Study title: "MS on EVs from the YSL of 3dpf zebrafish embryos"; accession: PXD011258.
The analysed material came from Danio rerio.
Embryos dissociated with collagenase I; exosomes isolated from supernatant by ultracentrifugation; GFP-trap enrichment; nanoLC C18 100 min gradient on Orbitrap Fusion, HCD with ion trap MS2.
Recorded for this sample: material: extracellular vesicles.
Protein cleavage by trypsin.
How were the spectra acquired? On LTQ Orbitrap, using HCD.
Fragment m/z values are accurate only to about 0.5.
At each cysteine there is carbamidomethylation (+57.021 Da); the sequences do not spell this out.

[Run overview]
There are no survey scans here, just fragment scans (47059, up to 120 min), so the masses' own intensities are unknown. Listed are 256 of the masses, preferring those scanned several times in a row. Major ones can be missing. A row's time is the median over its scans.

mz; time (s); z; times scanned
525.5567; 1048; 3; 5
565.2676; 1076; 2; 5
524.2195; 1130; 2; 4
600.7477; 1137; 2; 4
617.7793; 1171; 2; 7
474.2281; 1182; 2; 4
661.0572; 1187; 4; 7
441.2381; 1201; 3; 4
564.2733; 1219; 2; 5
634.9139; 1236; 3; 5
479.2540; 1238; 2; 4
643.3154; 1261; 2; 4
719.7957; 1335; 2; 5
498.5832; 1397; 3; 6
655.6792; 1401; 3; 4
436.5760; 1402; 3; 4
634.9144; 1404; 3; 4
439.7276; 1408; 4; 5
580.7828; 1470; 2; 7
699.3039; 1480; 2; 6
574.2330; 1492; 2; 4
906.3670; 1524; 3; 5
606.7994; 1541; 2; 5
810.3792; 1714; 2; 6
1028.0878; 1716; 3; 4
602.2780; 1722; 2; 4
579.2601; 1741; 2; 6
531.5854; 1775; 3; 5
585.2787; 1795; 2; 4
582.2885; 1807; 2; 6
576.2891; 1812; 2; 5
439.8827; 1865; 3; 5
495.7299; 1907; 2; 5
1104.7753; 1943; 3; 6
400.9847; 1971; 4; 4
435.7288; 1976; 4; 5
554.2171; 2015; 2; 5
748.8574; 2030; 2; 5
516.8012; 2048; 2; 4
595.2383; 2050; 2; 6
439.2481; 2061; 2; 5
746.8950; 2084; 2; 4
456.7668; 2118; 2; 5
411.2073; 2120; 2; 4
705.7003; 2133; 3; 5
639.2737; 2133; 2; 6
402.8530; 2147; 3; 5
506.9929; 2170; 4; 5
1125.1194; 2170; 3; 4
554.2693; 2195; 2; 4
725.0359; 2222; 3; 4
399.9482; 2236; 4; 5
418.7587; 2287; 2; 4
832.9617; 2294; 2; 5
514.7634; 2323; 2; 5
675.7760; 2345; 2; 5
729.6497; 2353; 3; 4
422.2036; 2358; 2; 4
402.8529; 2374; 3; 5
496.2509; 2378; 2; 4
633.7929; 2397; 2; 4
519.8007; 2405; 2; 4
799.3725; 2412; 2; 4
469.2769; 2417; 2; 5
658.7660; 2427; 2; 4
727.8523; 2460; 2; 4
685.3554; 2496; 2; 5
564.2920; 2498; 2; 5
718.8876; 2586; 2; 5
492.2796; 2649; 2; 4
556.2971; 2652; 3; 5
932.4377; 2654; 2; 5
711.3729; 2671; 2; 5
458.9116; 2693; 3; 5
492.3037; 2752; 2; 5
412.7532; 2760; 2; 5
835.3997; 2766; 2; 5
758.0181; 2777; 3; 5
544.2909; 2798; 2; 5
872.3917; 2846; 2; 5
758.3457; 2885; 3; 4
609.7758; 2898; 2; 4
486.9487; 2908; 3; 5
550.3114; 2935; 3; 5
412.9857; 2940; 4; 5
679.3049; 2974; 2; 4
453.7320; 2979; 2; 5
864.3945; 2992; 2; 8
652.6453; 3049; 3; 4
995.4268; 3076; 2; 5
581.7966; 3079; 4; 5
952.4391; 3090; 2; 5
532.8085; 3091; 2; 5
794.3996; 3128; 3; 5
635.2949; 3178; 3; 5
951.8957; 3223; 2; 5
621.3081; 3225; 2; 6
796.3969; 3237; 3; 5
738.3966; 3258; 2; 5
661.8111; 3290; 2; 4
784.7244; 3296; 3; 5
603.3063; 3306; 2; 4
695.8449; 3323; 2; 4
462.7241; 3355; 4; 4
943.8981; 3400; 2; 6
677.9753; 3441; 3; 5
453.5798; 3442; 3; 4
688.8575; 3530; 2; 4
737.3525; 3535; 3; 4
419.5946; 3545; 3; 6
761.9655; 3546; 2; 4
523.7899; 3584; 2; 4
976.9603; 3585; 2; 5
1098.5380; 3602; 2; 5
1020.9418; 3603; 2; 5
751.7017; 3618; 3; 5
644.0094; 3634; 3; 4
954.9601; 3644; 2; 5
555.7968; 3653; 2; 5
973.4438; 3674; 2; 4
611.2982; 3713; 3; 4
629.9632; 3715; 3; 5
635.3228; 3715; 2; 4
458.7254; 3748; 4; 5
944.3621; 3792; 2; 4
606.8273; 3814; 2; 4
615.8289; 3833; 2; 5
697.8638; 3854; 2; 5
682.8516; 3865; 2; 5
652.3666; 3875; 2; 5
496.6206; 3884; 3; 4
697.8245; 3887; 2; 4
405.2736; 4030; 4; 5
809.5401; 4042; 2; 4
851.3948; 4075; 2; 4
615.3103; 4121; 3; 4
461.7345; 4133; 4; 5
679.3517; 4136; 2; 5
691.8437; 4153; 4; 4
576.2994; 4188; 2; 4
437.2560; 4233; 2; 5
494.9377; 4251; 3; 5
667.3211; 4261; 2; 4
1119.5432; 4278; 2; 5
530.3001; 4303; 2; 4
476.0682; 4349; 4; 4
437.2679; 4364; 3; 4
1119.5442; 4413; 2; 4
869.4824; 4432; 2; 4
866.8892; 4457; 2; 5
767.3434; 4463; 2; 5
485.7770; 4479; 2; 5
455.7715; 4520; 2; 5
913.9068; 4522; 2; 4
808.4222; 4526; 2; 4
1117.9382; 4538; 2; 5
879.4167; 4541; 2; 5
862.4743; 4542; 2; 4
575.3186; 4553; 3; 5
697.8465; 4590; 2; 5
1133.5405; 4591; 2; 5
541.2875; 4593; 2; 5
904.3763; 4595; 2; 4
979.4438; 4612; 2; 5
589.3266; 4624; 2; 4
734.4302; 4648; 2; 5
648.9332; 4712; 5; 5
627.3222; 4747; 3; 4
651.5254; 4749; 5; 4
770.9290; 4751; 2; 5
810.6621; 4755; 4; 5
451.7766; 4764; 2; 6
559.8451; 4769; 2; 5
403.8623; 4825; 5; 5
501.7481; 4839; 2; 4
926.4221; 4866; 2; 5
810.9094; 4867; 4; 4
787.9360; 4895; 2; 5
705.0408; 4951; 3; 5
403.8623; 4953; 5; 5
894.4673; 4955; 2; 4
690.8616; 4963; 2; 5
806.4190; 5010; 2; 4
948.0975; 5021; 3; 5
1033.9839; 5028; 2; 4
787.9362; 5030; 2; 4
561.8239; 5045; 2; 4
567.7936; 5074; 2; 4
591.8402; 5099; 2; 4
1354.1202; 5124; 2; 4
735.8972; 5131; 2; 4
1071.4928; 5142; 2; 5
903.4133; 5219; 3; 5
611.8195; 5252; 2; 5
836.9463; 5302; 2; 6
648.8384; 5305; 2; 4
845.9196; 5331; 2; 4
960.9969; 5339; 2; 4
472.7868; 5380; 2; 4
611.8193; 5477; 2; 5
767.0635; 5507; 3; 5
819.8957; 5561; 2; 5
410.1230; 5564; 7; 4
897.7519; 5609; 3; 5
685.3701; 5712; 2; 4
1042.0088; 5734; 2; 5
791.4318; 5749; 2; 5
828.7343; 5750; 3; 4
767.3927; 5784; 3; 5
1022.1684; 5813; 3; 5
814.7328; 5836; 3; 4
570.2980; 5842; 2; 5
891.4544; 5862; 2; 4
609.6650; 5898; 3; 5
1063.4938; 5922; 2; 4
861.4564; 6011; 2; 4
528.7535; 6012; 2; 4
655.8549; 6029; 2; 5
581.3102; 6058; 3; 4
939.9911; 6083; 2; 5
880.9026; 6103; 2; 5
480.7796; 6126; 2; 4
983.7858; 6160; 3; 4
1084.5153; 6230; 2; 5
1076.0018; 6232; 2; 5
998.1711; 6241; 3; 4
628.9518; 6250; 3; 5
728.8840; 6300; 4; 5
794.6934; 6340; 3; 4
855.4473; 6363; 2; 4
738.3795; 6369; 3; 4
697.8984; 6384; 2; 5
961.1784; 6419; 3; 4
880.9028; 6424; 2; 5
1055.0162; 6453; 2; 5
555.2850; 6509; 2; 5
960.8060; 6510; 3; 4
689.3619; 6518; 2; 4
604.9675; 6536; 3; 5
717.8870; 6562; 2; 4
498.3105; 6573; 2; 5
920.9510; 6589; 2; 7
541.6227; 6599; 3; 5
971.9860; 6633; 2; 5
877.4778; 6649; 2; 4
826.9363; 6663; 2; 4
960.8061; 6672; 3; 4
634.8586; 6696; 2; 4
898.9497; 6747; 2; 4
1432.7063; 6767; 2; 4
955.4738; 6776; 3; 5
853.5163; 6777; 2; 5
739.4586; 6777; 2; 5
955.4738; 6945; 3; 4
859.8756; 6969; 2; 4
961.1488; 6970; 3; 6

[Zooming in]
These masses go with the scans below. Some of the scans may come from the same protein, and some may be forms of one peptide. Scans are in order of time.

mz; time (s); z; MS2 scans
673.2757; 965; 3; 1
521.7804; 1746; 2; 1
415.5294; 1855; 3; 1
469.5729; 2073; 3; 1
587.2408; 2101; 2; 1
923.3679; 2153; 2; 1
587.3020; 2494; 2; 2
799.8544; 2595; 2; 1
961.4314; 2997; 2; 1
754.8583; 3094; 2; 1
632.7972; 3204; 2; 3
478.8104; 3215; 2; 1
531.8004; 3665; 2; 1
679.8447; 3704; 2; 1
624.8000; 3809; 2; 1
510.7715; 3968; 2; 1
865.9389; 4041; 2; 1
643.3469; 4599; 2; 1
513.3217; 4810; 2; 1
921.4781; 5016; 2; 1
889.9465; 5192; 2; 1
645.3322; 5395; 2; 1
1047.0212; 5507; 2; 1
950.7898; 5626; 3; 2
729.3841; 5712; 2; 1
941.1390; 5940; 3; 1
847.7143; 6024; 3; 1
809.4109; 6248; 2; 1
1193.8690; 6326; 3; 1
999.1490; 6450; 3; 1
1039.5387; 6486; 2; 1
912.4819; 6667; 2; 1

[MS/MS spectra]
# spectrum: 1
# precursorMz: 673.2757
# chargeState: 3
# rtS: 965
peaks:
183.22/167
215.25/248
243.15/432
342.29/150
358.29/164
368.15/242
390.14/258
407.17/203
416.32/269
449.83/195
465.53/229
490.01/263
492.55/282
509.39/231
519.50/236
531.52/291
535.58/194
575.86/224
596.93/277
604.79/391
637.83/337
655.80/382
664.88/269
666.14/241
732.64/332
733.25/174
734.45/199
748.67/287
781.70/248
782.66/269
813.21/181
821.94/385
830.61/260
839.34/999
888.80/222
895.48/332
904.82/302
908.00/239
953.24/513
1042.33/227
Proposed peptide: IEDVGS(ph)DDEEDTKDKDK (high, 85%)
Annotated peaks: 215.25 a2, 243.15 b2, 358.29 b3, 390.14 y3, 407.17 b8-H3PO4^2, 490.01 y8^2, 732.64 y13-H3PO4^2, 734.45 y6, 781.70 y13^2 or y14-H3PO4^2, 821.94 y14-H2O^2, 839.34 y15-H3PO4^2, 888.80 y15^2, 953.24 y16^2

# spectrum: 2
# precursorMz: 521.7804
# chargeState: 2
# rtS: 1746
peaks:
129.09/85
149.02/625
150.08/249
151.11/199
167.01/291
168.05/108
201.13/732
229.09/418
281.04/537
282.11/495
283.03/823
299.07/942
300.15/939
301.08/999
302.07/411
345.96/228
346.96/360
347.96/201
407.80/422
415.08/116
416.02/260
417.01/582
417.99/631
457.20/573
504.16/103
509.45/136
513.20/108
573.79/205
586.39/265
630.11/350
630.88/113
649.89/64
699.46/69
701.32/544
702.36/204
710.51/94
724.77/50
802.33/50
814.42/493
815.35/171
Proposed peptide: DIIDEPGKR (very high, 98%)
Annotated peaks: 201.13 a2, 229.09 b2, 407.80 y7^2, 457.20 y4 or b4, 586.39 y5, 701.32 y6, 702.36 y6+i, 814.42 y7, 815.35 y7+i

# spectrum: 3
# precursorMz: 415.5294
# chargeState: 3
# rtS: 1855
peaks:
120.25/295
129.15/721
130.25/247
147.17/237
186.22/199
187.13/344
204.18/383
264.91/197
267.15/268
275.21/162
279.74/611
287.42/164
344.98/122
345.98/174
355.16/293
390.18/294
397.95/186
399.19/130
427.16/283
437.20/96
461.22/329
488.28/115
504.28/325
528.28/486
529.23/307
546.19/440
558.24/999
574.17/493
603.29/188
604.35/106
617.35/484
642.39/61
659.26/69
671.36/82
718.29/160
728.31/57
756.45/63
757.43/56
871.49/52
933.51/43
Proposed peptide: FCEHIPAGEGK (very high, 99%)
Annotated peaks: 129.15 y1-H2O, 147.17 y1, 187.13 y2-NH3, 204.18 y2, 279.74 y6^2, 390.18 y4, 437.20 b3, 461.22 y5, 546.19 a4, 558.24 y6, 574.17 b4, 659.26 a5, 671.36 y7

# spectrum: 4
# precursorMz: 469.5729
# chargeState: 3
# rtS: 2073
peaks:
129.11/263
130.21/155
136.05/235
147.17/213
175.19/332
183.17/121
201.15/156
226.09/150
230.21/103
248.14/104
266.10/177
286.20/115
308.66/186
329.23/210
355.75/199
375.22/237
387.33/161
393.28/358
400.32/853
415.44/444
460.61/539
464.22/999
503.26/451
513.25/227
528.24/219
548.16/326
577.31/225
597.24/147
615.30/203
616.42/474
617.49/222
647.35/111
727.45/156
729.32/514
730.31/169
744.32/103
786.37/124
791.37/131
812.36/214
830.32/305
Proposed peptide: REELSNTLAAM(ox)R (very high, 99%)
Annotated peaks: 129.11 a1, 175.19 y1, 286.20 b2, 308.66 b5^2, 375.22 y3-H2O, 393.28 y3, 464.22 y4, 528.24 b4, 577.31 y5, 597.24 b5-H2O, 615.30 b5, 729.32 b6, 730.31 b6+i, 812.36 b7-H2O, 830.32 b7

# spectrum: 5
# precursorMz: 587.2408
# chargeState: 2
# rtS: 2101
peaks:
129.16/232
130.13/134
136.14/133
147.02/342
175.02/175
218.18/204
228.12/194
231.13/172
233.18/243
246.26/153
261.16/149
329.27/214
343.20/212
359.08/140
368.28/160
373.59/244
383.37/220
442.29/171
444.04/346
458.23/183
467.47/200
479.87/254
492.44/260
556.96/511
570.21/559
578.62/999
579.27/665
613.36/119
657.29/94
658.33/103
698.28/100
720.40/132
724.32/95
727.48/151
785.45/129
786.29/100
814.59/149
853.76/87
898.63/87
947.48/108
Proposed peptide: unknown

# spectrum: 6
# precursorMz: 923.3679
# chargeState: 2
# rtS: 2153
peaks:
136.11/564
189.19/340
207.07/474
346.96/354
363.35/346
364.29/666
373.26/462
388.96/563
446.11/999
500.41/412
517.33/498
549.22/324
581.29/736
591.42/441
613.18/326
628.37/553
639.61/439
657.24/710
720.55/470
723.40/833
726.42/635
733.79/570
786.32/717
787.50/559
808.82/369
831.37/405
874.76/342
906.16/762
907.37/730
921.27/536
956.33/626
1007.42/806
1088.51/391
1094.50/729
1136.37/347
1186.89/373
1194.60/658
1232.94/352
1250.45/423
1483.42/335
Proposed peptide: TFDECVSSGGSDCAPEK (high, 90%)
Annotated peaks: 364.29 b3, 373.26 y3, 1007.42 y10, 1094.50 y11

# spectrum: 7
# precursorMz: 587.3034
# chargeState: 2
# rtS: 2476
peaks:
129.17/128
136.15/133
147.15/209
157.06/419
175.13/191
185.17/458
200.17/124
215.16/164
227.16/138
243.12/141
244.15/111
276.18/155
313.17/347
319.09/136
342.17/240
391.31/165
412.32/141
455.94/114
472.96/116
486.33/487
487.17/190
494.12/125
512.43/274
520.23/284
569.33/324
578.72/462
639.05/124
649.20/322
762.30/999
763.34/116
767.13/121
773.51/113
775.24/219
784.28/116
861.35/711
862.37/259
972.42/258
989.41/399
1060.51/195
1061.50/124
Proposed peptide: LAQVLEEDEK (very high, 99%)
Annotated peaks: 129.17 y1-H2O, 147.15 y1, 157.06 a2, 185.17 b2, 276.18 y2, 313.17 b3, 391.31 y3, 412.32 b4, 486.33 y8-H2O^2, 520.23 y4, 578.72 p-H2O^2, 649.20 y5, 762.30 y6, 763.34 y6+i, 861.35 y7, 862.37 y7+i, 972.42 y8-NH3, 989.41 y8, 1060.51 y9, 1061.50 y9+i

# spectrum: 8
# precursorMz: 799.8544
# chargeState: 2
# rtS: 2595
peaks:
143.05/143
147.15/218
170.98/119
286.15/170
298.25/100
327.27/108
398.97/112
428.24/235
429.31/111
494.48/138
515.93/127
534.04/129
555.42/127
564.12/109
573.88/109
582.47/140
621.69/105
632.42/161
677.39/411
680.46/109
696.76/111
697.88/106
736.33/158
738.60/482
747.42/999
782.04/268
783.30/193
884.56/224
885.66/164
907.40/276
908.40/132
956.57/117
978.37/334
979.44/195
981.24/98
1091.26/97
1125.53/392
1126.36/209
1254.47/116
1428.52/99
Proposed peptide: VASSEFADDPCSSVK (very high, 99%)
Annotated peaks: 143.05 a2, 147.15 y1, 327.27 b4-H2O, 677.39 y6, 907.40 y8, 908.40 y8+i, 978.37 y9, 979.44 y9+i, 1125.53 y10, 1126.36 y10+i, 1254.47 y11, 1428.52 y13

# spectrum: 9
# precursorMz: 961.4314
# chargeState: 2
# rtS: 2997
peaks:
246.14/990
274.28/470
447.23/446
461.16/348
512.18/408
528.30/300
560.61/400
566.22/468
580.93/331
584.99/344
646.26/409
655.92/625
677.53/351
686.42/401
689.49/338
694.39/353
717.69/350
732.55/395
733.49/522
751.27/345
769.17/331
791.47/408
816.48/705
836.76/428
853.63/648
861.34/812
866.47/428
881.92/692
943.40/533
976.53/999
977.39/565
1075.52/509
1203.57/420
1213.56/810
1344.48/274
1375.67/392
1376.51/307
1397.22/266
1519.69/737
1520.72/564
Proposed peptide: CIEGSGDQVDTAELSGGAR (very high, 99%)
Annotated peaks: 246.14 y2 or a2, 447.23 y5, 689.49 y7, 861.34 y9, 976.53 y10, 977.39 y10+i, 1075.52 y11, 1203.57 y12, 1344.48 b13-H2O, 1375.67 y14, 1376.51 y14+i, 1519.69 y16, 1520.72 y16+i

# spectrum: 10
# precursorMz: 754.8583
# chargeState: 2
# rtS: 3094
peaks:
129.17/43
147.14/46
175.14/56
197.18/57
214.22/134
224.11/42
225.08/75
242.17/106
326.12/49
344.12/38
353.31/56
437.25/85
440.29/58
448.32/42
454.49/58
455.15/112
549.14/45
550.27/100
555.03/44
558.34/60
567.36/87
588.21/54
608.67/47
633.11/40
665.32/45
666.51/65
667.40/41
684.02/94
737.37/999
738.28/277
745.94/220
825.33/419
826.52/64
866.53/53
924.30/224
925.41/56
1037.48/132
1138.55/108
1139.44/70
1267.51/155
Proposed peptide: QLETLVSPSCSCK (very high, 99%)
Annotated peaks: 129.17 y1-H2O, 147.14 y1, 214.22 a2, 224.11 b2-H2O, 225.08 b2-NH3, 242.17 b2, 353.31 b3-H2O, 455.15 b4-NH3, 567.36 b5-H2O, 666.51 b6-H2O, 738.28 y6, 745.94 p-H2O^2, 825.33 y7, 826.52 y7+i, 924.30 y8, 925.41 y8+i, 1037.48 y9, 1138.55 y10, 1139.44 y10+i, 1267.51 y11

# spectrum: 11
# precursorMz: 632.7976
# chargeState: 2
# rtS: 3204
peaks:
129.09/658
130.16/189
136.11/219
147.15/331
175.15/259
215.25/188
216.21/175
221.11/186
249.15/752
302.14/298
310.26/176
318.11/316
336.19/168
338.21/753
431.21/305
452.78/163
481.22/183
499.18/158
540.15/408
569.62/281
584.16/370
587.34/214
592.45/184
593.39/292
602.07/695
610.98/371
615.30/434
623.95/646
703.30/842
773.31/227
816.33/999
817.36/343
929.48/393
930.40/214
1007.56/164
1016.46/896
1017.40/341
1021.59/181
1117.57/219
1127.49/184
Proposed peptide: M(ox)TSIIYSDYR (very high, 99%)
Annotated peaks: 136.11 immonium Y, 175.15 y1, 221.11 a2, 249.15 b2, 318.11 b3-H2O, 336.19 b3, 338.21 y2, 431.21 b4-H2O, 540.15 y4, 623.95 p-H2O^2, 703.30 y5, 816.33 y6, 817.36 y6+i, 929.48 y7, 930.40 y7+i, 1016.46 y8, 1017.40 y8+i, 1117.57 y9

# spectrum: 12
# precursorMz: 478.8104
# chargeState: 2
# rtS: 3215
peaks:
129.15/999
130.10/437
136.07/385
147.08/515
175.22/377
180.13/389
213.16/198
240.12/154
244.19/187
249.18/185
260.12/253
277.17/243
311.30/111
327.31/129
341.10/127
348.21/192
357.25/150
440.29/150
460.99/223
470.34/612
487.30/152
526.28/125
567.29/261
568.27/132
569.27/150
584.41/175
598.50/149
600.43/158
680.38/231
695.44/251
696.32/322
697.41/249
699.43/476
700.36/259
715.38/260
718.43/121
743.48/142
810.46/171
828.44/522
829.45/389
Proposed peptide: KEVLNILK (very high, 99%)
Annotated peaks: 129.15 y1-H2O, 147.08 y1, 240.12 b2-H2O, 244.19 y4^2, 260.12 y2, 357.25 b3, 487.30 y4, 567.29 b5-NH3, 584.41 b5, 600.43 y5, 680.38 b6-NH3, 699.43 y6, 700.36 y6+i, 810.46 b7, 828.44 y7

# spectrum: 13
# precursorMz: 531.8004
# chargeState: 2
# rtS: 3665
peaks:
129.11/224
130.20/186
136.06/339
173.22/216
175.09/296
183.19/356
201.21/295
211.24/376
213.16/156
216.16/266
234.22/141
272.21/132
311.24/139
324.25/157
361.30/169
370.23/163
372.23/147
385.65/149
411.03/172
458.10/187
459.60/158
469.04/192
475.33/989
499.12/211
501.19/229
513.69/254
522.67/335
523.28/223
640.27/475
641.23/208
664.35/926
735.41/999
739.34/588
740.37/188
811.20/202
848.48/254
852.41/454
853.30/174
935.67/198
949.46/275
Proposed peptide: LPLVNSYTR (high, 85%)
Annotated peaks: 136.06 immonium Y, 175.09 y1, 183.19 a2, 211.24 b2, 324.25 b3, 361.30 y6-H2O^2, 370.23 y6^2, 475.33 y8^2, 522.67 p-H2O^2, 640.27 y5, 641.23 y5+i, 739.34 y6, 740.37 y6+i, 852.41 y7, 853.30 y7+i, 949.46 y8

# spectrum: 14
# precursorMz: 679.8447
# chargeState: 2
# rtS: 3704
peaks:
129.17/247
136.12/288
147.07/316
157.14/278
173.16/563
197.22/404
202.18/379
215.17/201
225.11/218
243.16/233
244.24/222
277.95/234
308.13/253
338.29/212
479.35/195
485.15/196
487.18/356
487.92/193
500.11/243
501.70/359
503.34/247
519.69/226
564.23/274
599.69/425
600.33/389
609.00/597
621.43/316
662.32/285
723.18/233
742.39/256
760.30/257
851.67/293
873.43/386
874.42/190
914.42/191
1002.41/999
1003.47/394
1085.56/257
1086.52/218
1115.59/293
Proposed peptide: ELFPAAIEDEPK (low, 60%)
Annotated peaks: 129.17 y1-H2O, 147.07 y1, 215.17 a2, 225.11 b2-H2O, 243.16 b2, 485.15 y9^2, 487.18 b4, 742.39 b7, 1115.59 b10

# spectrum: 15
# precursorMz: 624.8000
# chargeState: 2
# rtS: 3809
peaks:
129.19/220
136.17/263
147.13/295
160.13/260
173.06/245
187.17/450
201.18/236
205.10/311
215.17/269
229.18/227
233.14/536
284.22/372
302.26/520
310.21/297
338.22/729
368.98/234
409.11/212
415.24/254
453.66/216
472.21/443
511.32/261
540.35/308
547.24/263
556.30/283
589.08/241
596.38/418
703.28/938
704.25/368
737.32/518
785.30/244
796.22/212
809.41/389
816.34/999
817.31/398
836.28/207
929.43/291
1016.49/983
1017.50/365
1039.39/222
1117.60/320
Compared with scan 11, this peptide measures about 16.00 Da lighter. Recurring here: that scan's y2, y4, y5, y6, y7, y8 and y9. Moved by the same mass: scan 11's b2 to 233.14.
Proposed peptide: MTSIIYSDYR (very high, 99%)
Annotated peaks: 136.17 immonium Y, 205.10 a2, 215.17 b2-H2O, 233.14 b2, 338.22 y2, 415.24 b4-H2O, 540.35 y4, 703.28 y5, 704.25 y5+i, 816.34 y6, 817.31 y6+i, 929.43 y7, 1016.49 y8, 1017.50 y8+i, 1117.60 y9

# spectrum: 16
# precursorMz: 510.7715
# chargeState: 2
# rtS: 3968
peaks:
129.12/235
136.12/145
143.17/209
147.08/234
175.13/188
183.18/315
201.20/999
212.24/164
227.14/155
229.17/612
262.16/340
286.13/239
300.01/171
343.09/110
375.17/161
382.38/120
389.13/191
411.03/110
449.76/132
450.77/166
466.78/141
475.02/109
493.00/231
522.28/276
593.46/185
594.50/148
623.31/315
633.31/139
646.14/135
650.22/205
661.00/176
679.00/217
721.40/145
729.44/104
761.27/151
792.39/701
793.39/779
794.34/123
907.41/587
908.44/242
Proposed peptide: LDAAQFIDK (very high, 99%)
Annotated peaks: 129.12 y1-H2O, 147.08 y1, 201.20 a2, 229.17 b2, 262.16 y2, 300.01 b3, 375.17 y3, 522.28 y4, 633.31 y5-NH3, 646.14 b6, 650.22 y5, 721.40 y6, 792.39 y7, 907.41 y8, 908.44 y8+i

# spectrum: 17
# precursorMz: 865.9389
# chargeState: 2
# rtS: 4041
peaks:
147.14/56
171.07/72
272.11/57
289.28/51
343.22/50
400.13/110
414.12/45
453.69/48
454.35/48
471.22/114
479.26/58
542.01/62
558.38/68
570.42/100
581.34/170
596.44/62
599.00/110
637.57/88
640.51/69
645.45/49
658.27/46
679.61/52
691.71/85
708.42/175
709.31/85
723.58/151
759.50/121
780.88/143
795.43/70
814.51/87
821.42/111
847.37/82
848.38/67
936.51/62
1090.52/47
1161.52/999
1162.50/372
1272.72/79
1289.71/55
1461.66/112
Proposed peptide: VAVGDQPQDIEYQIR (very high, 99%)
Annotated peaks: 171.07 b2, 414.12 a5, 570.42 b6, 581.34 y9^2, 645.45 y10^2, 708.42 y5, 709.31 y5+i, 780.88 y13^2, 795.43 b8, 821.42 y6, 936.51 y7, 1161.52 y9, 1162.50 y9+i, 1272.72 y10-NH3, 1289.71 y10, 1461.66 y12

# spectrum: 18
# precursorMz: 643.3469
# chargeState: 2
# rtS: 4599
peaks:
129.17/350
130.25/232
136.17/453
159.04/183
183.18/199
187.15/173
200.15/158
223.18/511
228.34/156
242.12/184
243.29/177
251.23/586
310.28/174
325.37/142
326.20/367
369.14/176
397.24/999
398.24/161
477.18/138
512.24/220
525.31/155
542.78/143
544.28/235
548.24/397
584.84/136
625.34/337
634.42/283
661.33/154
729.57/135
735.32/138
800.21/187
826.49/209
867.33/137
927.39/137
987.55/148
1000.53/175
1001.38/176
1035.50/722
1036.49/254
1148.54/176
Proposed peptide: HLFNILAGSEGK (very high, 99%)
Annotated peaks: 129.17 y1-H2O, 187.15 y2-NH3, 223.18 a2, 251.23 b2, 398.24 b3, 477.18 y5, 512.24 b4, 548.24 y6, 625.34 b5, 634.42 p-H2O^2, 661.33 y7, 1035.50 y10, 1036.49 y10+i, 1148.54 y11

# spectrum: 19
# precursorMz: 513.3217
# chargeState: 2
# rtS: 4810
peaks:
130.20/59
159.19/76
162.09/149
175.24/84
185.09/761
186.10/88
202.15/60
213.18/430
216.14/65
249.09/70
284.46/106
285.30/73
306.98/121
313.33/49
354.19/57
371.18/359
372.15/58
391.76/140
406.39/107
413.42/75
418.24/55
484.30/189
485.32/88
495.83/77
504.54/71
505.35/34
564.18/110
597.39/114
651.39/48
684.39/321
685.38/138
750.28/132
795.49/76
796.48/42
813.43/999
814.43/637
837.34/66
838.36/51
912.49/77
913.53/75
Proposed peptide: LVESLIPVR (very high, 99%)
Annotated peaks: 175.24 y1, 185.09 a2, 213.18 b2, 354.19 y3-NH3, 371.18 y3, 372.15 y3+i, 484.30 y4, 597.39 y5, 684.39 y6, 685.38 y6+i, 795.49 y7-H2O, 813.43 y7, 814.43 y7+i, 912.49 y8

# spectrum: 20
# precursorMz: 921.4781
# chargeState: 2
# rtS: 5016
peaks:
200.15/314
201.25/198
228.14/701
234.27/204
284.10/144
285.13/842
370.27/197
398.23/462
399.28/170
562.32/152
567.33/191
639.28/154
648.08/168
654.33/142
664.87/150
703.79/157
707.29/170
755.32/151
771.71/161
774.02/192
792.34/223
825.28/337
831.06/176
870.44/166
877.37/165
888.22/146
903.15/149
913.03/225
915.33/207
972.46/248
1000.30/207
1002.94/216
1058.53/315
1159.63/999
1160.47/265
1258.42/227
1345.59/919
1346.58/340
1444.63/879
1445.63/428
Proposed peptide: NLGIVSVTSTDTGSLYSK (very high, 99%)
Annotated peaks: 200.15 a2, 228.14 b2, 234.27 y2, 285.13 b3, 370.27 a4, 398.23 b4, 399.28 b4+i, 567.33 b6-NH3, 654.33 y6, 755.32 y7, 870.44 y8, 972.46 b10, 1058.53 y10, 1159.63 y11, 1160.47 y11+i, 1258.42 y12, 1345.59 y13, 1346.58 y13+i, 1444.63 y14

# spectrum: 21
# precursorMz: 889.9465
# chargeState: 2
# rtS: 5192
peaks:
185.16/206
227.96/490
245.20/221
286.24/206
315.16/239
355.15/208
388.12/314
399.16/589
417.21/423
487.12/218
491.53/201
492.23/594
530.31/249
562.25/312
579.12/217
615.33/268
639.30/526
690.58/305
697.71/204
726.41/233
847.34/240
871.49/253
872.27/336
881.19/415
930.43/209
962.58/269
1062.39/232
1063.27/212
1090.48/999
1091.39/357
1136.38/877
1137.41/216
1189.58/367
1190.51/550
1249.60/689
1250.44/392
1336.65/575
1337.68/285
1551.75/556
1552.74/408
Proposed peptide: MLTAILSSDGDLTEQGK (high, 90%)
Annotated peaks: 245.20 b2, 315.16 y3-NH3, 399.16 b4-H2O, 417.21 b4, 530.31 b5, 562.25 y5, 615.33 a6, 847.34 y8, 881.19 p-H2O^2, 962.58 y9, 1136.38 y11, 1137.41 y11+i, 1249.60 y12, 1250.44 y12+i

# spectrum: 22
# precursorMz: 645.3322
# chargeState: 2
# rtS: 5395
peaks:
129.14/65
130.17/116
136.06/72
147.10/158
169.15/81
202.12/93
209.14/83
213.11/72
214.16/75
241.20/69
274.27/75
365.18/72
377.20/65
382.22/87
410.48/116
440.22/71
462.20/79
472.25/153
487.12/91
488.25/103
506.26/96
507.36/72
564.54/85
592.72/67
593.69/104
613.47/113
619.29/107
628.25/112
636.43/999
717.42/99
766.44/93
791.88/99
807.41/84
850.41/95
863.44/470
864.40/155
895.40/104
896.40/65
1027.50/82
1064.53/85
Proposed peptide: QPSNPFLEMVK (very high, 99%)
Annotated peaks: 129.14 y1-H2O, 130.17 y1-NH3, 147.10 y1, 209.14 b2-NH3, 377.20 y3, 488.25 y4-H2O, 506.26 y4, 619.29 y5, 636.43 p-H2O^2, 766.44 y6, 863.44 y7, 864.40 y7+i, 895.40 b8-H2O, 1027.50 b9-NH3, 1064.53 y9

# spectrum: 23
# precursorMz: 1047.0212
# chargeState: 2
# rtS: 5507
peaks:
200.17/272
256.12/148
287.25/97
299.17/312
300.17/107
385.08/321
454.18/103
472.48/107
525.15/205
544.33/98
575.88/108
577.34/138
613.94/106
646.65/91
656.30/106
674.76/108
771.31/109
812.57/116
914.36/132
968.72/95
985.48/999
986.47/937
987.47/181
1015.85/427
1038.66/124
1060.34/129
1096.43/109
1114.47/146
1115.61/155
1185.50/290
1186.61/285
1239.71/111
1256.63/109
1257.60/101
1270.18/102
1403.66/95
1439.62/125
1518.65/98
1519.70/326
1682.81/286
Proposed peptide: AQVLYDFAAEPGNNELSVR (high, 90%)
Annotated peaks: 200.17 b2, 256.12 y2-H2O, 299.17 b3, 985.48 y9, 1114.47 y10, 1185.50 y11, 1256.63 y12, 1257.60 y12+i, 1403.66 y13, 1518.65 y14

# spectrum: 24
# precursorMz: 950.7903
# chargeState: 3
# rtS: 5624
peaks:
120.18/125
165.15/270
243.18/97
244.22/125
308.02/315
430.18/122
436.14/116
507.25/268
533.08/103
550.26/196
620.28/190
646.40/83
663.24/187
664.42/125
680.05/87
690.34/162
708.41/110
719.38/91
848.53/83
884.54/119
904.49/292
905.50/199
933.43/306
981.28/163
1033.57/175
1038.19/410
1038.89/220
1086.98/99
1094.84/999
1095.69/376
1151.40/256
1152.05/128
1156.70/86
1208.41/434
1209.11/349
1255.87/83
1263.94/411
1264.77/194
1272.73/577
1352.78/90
Proposed peptide: FCQNILNNARDDNELEGQVISCLK (very high, 99%)
Annotated peaks: 243.18 y2-NH3, 308.02 b2, 436.14 b3, 507.25 y4, 533.08 b4-NH3, 550.26 b4, 620.28 y5, 663.24 b5, 719.38 y6, 848.53 y22^3, 904.49 y8, 905.50 y8+i, 981.28 y17^2, 1033.57 y9, 1038.19 y18^2, 1094.84 y19^2, 1151.40 y20^2, 1208.41 y21^2, 1352.78 b23^2

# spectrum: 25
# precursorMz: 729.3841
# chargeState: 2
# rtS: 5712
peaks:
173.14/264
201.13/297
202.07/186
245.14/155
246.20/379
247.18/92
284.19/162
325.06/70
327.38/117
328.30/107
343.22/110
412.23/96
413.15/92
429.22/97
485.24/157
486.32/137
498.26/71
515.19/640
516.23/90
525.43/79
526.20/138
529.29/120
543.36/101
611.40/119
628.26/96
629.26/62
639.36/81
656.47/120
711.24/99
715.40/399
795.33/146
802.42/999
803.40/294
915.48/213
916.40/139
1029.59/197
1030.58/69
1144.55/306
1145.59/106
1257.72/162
Proposed peptide: SLLDNLSSLPGDAR (very high, 99%)
Annotated peaks: 173.14 a2, 201.13 b2, 246.20 y2, 343.22 y3-H2O, 412.23 b4-NH3, 429.22 b4, 498.26 y5-NH3, 515.19 y5, 516.23 y5+i, 525.43 b5-H2O, 526.20 b5-NH3, 543.36 b5, 611.40 y6-NH3, 628.26 y6, 639.36 b6-NH3, 656.47 b6, 715.40 y7, 802.42 y8, 803.40 y8+i, 915.48 y9, 916.40 y9+i, 1029.59 y10, 1030.58 y10+i, 1144.55 y11, 1145.59 y11+i, 1257.72 y12

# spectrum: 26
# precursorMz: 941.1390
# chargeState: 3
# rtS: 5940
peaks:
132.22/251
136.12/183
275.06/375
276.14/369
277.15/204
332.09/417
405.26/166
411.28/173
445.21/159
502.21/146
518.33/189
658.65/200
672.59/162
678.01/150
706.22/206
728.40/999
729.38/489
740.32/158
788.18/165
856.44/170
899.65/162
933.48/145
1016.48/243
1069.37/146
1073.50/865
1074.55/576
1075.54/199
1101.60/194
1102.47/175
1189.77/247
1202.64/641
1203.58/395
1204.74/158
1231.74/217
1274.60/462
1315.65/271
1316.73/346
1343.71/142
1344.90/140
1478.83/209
Proposed peptide: NCGIGAMTKPTVIYLEGCQPILETR (very high, 99%)
Annotated peaks: 136.12 immonium Y, 275.06 b2, 276.14 y2, 332.09 b3, 405.26 y3, 445.21 b4, 502.21 b5, 518.33 y4, 658.65 y11^2, 672.59 b13^2, 728.40 y6, 729.38 y6+i, 740.32 y12^2, 856.44 y7, 933.48 b9, 1016.48 y8, 1073.50 y9, 1074.55 y9+i, 1202.64 y10, 1203.58 y10+i, 1274.60 y23^2, 1315.65 y11, 1343.71 b13, 1344.90 b13+i, 1478.83 y12

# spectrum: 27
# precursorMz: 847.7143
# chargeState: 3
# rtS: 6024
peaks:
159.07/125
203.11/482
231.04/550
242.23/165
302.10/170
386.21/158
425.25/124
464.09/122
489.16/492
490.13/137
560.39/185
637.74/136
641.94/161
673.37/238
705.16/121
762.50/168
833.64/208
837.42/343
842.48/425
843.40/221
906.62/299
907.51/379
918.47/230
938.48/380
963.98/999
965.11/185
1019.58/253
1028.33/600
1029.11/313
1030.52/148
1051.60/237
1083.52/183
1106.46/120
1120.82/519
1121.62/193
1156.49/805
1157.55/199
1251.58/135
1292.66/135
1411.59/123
Proposed peptide: TEAGQELECLQDHLEDLAPGCR (very high, 99%)
Annotated peaks: 203.11 a2, 231.04 b2, 302.10 b3, 489.16 y4, 490.13 y4+i, 560.39 y5, 641.94 y11^2, 673.37 y6, 762.50 y13^2, 842.48 y14^2, 1028.33 y17^2, 1030.52 y9, 1120.82 y19^2, 1156.49 y20^2

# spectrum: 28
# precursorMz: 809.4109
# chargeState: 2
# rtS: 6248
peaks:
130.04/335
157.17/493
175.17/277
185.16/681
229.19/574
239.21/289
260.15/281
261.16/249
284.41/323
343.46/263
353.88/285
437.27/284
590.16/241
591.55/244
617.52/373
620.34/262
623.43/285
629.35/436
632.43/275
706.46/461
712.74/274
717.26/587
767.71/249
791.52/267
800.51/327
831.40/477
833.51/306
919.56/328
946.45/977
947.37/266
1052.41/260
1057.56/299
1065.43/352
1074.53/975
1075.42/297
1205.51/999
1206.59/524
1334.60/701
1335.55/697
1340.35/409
Proposed peptide: ALVEMQDDVSELLR (very high, 99%)
Annotated peaks: 157.17 a2, 175.17 y1, 185.16 b2, 617.52 y5, 717.26 y12^2, 800.51 p-H2O^2, 831.40 y7, 946.45 y8, 947.37 y8+i, 1057.56 y9-NH3, 1074.53 y9, 1075.42 y9+i, 1205.51 y10, 1206.59 y10+i, 1334.60 y11, 1335.55 y11+i

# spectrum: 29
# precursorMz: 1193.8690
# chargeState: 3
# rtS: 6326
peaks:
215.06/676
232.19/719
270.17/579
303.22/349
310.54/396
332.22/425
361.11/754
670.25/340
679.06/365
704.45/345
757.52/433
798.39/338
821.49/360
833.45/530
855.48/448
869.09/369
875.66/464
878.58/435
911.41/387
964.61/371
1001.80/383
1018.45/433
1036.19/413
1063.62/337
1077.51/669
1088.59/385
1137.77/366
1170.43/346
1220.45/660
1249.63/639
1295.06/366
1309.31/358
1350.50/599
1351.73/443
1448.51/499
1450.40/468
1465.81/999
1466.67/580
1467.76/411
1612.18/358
Proposed peptide: ACEPVIQSYCHEVADNQIDTGDLMECLVANK (high, 90%)
Annotated peaks: 232.19 b2, 332.22 y3, 361.11 b3, 670.25 b6, 704.45 y6, 798.39 b7, 833.45 y7, 911.41 y16^2, 964.61 y8, 1001.80 b17^2, 1077.51 y9, 1170.43 y30^3, 1249.63 y11, 1465.81 y13, 1466.67 y13+i

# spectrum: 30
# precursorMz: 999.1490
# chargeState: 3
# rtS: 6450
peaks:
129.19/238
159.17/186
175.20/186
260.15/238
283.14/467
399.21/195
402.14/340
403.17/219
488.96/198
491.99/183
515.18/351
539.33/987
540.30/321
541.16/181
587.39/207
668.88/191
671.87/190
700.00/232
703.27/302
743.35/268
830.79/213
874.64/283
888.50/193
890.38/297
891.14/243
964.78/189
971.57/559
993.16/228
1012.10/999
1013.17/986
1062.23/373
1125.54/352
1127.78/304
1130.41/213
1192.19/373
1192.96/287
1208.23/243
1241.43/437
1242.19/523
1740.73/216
Proposed peptide: SGDAAIVEMVPGKPMCVESFSTYPPLGR (high, 90%)
Annotated peaks: 175.20 y1, 260.15 b3, 402.14 b5, 515.18 b6, 539.33 y5, 540.30 y5+i, 743.35 b8, 874.64 b9, 890.38 y8, 993.16 p-H2O^3, 1012.10 y18^2, 1241.43 y22^2, 1740.73 y15

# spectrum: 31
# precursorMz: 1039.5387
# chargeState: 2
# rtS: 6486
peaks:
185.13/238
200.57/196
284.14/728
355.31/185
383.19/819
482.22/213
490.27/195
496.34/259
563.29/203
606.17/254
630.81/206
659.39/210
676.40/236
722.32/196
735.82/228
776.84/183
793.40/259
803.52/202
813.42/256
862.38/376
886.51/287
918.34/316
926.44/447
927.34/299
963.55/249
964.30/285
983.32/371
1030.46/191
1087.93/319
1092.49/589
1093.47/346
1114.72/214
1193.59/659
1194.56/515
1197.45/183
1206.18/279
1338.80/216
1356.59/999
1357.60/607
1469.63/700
Proposed peptide: ILPADVLYTETGELTETGR (very high, 99%)
Annotated peaks: 482.22 y9^2 or a5, 563.29 y5, 659.39 y6-NH3, 676.40 y6, 722.32 b7, 735.82 y13^2, 862.38 y8, 926.44 y17^2, 963.55 y9, 983.32 y18^2, 1030.46 p-H2O^2, 1092.49 y10, 1093.47 y10+i, 1193.59 y11, 1194.56 y11+i, 1356.59 y12, 1357.60 y12+i, 1469.63 y13

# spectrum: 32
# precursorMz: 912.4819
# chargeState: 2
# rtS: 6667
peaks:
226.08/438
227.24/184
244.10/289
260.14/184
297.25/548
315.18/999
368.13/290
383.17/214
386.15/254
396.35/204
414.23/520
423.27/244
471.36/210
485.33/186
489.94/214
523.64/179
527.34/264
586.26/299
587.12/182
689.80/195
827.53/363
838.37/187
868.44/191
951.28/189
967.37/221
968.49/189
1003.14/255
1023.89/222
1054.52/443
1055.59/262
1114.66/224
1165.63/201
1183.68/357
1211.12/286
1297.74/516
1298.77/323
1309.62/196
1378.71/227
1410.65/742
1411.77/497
Proposed peptide: ENAVINQDILQYYLK (very high, 99%)
Annotated peaks: 226.08 b2-H2O, 244.10 b2, 260.14 y2, 297.25 b3-H2O, 315.18 b3, 386.15 a4, 396.35 b4-H2O, 414.23 b4, 423.27 y3, 527.34 b5, 586.26 y4, 827.53 y6, 1055.59 y8, 1165.63 y9-H2O, 1183.68 y9, 1297.74 y10, 1298.77 y10+i, 1410.65 y11, 1411.77 y11+i

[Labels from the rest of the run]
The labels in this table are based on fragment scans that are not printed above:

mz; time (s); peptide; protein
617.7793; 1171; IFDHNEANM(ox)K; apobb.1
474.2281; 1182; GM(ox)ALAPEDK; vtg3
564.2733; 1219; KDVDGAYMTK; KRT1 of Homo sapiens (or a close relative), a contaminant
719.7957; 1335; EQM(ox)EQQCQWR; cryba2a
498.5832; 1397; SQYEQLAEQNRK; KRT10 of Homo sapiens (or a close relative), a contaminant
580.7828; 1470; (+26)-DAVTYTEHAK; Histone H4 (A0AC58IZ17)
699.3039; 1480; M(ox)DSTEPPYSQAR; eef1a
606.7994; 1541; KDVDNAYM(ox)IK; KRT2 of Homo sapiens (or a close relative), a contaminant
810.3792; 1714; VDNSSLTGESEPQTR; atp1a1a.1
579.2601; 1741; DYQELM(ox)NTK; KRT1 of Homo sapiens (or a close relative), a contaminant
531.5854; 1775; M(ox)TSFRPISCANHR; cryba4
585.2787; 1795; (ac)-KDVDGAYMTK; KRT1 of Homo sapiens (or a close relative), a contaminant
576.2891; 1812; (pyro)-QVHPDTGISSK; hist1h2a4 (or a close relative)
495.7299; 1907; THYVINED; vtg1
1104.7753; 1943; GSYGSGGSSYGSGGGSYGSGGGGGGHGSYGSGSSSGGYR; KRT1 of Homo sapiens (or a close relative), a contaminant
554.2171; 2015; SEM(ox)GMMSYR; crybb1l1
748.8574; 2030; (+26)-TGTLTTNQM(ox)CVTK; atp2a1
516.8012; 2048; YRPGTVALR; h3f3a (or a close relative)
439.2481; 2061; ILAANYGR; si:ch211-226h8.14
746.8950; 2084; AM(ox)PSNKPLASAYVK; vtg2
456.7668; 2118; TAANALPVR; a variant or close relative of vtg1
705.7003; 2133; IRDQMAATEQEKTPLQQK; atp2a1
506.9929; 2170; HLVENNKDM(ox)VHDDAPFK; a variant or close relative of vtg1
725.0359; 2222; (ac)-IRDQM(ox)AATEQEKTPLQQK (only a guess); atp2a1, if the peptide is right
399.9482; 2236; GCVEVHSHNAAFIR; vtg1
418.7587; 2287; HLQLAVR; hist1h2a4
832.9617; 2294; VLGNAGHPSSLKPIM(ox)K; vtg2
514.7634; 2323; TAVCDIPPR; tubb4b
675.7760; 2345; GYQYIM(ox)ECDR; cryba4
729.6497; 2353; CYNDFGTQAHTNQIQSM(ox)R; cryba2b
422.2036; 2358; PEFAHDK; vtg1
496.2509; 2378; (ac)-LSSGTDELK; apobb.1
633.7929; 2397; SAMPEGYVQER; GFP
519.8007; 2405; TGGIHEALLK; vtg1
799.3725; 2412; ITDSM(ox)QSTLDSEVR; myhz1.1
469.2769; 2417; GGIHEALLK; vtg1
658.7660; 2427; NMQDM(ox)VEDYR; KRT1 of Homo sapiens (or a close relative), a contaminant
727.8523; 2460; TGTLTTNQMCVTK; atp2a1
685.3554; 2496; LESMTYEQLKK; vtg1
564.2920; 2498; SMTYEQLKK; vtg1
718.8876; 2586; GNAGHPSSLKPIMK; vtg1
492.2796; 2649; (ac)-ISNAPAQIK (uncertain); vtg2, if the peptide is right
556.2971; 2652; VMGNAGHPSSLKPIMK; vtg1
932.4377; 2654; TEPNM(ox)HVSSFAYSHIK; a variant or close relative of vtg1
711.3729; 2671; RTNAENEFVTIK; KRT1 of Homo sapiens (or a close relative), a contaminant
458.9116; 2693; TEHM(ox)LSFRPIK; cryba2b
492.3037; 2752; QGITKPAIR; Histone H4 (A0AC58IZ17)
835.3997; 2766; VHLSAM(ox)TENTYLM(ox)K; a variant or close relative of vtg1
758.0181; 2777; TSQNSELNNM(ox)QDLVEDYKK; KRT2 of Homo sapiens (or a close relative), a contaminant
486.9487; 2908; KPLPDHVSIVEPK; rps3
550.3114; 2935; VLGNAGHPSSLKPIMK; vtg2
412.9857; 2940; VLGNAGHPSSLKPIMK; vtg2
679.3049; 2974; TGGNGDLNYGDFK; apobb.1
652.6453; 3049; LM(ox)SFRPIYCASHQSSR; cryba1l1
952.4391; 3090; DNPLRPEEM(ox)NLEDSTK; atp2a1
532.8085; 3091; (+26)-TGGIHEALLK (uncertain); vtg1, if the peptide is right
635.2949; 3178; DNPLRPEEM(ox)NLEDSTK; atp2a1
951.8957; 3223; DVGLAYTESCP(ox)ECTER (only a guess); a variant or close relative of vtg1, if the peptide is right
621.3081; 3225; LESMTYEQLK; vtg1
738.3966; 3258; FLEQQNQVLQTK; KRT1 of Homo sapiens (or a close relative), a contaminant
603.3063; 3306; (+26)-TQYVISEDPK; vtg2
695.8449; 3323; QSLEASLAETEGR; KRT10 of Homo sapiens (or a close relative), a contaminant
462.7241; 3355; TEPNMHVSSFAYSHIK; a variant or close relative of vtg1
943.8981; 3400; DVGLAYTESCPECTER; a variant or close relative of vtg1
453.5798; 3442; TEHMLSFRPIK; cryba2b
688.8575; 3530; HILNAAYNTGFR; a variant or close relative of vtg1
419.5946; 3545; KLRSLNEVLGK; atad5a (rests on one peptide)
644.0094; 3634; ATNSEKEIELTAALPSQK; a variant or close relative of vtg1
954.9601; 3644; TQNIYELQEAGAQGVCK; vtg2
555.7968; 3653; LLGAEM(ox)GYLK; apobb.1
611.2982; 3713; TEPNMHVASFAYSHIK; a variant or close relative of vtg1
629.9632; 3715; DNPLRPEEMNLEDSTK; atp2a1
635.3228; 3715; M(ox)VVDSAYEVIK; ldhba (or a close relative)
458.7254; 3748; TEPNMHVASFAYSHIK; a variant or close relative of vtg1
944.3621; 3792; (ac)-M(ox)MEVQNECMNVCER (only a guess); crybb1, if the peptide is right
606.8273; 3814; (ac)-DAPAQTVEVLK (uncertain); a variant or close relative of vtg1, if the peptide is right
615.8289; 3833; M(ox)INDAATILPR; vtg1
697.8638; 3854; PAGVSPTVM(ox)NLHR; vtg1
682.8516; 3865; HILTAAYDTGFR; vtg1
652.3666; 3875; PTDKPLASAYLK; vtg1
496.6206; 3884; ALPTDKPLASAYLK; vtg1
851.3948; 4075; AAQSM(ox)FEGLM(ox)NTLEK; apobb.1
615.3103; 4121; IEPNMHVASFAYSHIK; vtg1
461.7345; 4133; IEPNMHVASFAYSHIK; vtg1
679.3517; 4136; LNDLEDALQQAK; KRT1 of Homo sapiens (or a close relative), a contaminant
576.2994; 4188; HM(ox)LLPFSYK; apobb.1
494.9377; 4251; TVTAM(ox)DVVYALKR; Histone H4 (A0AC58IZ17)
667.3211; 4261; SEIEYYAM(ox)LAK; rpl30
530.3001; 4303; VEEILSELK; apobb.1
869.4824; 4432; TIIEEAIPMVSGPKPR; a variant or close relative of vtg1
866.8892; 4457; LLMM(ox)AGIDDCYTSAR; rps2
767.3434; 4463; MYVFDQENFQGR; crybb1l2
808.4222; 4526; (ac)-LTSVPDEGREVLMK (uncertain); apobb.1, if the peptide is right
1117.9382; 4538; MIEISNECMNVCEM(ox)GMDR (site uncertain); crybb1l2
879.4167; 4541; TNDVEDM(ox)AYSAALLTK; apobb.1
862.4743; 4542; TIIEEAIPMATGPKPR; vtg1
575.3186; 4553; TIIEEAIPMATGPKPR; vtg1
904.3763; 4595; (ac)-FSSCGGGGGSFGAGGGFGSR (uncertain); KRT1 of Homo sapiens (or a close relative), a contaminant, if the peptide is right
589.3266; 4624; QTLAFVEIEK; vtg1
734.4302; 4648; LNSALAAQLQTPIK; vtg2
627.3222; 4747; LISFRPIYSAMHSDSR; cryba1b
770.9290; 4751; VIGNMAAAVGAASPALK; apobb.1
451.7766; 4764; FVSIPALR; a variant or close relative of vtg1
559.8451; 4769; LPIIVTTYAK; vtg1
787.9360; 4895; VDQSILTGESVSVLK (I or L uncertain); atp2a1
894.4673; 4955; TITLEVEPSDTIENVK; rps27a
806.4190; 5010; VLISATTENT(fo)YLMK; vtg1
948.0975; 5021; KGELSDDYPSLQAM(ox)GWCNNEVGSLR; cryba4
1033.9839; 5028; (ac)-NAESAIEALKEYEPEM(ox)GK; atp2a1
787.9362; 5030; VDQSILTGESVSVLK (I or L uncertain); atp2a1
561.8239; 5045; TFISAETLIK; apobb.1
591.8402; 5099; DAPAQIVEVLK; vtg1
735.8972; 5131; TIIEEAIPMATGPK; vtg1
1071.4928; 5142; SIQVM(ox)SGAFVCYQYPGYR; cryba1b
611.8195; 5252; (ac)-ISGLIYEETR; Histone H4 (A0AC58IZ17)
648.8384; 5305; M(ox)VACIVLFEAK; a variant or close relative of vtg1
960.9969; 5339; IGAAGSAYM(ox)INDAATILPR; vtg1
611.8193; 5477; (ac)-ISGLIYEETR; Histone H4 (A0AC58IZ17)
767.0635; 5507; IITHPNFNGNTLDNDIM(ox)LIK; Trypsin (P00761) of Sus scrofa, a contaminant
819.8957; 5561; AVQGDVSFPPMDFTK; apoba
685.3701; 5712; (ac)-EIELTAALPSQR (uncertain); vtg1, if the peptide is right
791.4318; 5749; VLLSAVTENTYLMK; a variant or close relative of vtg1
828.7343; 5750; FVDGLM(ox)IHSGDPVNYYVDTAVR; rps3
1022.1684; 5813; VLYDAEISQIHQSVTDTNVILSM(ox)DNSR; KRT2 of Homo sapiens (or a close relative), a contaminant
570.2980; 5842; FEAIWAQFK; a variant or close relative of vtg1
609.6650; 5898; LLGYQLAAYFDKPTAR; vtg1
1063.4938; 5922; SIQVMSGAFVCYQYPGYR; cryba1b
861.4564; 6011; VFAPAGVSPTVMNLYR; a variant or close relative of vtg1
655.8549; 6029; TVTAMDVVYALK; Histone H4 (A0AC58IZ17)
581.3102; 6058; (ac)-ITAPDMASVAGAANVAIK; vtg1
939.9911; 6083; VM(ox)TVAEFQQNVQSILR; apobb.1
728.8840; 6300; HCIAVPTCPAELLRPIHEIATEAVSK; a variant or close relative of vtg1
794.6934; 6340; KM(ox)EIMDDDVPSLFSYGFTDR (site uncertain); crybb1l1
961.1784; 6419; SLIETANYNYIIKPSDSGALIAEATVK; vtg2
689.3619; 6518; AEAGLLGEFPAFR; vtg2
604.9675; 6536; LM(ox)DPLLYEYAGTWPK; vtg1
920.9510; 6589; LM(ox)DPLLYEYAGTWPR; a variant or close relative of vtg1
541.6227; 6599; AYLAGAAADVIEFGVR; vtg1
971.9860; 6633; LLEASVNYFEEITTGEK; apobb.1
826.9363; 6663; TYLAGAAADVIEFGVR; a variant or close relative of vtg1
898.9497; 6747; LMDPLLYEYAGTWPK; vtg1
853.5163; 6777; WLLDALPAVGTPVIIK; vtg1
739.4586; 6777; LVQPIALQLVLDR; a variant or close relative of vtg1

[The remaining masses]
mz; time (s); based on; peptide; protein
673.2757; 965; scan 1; IEDVGS(ph)DDEEDTKDKDK; hsp90ab1
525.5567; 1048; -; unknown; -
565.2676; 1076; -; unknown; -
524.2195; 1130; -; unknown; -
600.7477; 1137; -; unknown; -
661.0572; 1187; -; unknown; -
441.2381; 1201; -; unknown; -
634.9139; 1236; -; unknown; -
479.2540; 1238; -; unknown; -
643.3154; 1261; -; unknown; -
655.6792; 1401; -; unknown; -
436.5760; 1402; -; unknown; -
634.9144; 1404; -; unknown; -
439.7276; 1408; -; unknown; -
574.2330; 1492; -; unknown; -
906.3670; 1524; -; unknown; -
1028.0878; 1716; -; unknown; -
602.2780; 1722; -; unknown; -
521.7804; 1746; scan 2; DIIDEPGKR; ryr1b
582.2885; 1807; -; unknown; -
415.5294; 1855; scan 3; FCEHIPAGEGK; glg1a
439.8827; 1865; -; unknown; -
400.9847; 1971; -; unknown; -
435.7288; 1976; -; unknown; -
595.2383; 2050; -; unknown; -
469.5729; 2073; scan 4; REELSNTLAAM(ox)R; rpl36
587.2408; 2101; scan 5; unknown; -
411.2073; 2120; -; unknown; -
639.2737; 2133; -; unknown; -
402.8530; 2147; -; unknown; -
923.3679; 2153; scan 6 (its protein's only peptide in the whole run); TFDECVSSGGSDCAPEK; hs2st1b (rests on one peptide)
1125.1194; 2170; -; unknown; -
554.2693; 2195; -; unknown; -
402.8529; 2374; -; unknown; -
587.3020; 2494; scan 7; LAQVLEEDEK; pds5b
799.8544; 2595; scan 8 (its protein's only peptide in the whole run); VASSEFADDPCSSVK; Ctnna2 (rests on one peptide)
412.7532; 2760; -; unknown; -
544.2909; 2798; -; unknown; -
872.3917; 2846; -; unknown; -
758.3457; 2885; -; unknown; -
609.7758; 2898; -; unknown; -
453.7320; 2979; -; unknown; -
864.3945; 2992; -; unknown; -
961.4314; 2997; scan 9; CIEGSGDQVDTAELSGGAR; dnm2a
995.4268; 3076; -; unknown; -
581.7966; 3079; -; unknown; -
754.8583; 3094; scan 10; QLETLVSPSCSCK; pds5b
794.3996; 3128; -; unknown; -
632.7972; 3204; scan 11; M(ox)TSIIYSDYR; glg1a
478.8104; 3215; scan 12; KEVLNILK; glg1a
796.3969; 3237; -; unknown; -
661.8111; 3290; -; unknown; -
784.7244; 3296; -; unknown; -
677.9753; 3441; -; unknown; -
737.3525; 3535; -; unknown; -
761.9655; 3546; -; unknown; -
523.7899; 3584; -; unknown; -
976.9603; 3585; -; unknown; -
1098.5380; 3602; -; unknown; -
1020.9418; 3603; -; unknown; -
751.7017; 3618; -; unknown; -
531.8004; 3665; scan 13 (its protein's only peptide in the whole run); LPLVNSYTR; htt (rests on one peptide)
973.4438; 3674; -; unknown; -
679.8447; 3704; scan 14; ELFPAAIEDEPK (uncertain); atg5, if the peptide is right
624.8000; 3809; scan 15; MTSIIYSDYR; glg1a
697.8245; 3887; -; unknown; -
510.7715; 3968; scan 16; LDAAQFIDK; gcn1
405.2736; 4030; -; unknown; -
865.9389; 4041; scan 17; VAVGDQPQDIEYQIR; a variant or close relative of dnm2a
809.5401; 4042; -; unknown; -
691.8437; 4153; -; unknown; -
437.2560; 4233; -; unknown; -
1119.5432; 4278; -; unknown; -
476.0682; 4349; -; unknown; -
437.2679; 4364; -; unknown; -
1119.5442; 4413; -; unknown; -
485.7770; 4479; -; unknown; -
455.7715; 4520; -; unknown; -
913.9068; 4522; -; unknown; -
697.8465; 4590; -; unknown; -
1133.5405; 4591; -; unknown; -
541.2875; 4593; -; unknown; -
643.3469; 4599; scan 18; HLFNILAGSEGK; gcn1
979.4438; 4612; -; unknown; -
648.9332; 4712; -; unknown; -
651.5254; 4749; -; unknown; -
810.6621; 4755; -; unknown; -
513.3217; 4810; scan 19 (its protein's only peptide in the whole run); LVESLIPVR; yipf3 (rests on one peptide)
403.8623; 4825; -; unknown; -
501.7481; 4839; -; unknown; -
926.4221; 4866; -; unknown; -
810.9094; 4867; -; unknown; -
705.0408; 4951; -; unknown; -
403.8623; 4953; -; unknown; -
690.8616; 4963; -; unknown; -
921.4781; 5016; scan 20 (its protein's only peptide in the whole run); NLGIVSVTSTDTGSLYSK; trmt1l (rests on one peptide)
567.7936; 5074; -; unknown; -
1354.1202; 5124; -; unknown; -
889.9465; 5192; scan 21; MLTAILSSDGDLTEQGK; pds5b
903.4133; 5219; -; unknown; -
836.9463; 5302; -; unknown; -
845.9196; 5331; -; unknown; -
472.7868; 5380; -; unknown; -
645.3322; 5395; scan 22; QPSNPFLEMVK; pds5b
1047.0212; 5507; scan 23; AQVLYDFAAEPGNNELSVR; snx9b
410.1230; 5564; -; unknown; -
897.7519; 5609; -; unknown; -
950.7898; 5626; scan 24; FCQNILNNARDDNELEGQVISCLK; glg1a
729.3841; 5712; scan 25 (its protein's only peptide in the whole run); SLLDNLSSLPGDAR; sec24a (rests on one peptide)
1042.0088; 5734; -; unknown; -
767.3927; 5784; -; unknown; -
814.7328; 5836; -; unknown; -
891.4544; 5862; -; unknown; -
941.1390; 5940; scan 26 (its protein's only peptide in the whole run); NCGIGAMTKPTVIYLEGCQPILETR; cd63 (rests on one peptide)
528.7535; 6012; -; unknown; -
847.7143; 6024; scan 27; TEAGQELECLQDHLEDLAPGCR; glg1a
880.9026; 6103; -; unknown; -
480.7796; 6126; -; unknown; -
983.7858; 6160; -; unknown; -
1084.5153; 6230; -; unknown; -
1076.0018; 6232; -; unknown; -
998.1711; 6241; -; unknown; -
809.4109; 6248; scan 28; ALVEMQDDVSELLR; ttyh3b
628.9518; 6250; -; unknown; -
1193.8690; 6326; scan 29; ACEPVIQSYCHEVADNQIDTGDLMECLVANK; glg1a
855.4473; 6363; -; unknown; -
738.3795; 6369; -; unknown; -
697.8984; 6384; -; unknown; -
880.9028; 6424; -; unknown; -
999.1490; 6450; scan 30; SGDAAIVEMVPGKPMCVESFSTYPPLGR; eef1a
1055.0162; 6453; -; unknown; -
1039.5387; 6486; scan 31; ILPADVLYTETGELTETGR; gcn1
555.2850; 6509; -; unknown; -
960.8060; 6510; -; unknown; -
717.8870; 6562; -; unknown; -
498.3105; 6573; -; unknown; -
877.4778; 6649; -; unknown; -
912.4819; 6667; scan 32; ENAVINQDILQYYLK; ttyh3b
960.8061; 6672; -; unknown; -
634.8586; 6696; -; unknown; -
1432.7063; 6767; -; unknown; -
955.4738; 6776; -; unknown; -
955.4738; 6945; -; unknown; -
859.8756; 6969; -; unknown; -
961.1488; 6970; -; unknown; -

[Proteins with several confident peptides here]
- Scans 3, 11, 12, 15, 24, 27 and 29: 6 peptides of Golgi apparatus protein 1 (glg1a, A0A8M1PU45). These scans cover residues 188-197, 293-303, 621-642, 665-695, 919-942 and 1018-1025 of its 1149 residues.
- Scans 7, 10, 21 and 22: 4 peptides of PDS5 cohesin-associated factor B (pds5b, A0A0R4IP12). These scans cover residues 549-558, 562-574, 592-602 and 853-869 of its 1408 residues.
- Scans 9 and 17: 2 peptides of dynamin GTPase (dnm2a, A0AB32TD14) or of its close relatives.
- Scans 16, 18 and 31: 3 peptides of Stalled ribosome sensor GCN1 (gcn1, A0AC58G8S1). These scans cover residues 343-354, 619-637 and 698-706 of its 2669 residues.
- Scans 28 and 32: 2 peptides of Protein tweety homolog 3 (ttyh3b, Q32LT7). These scans cover residues 285-299 and 318-331 of its 560 residues.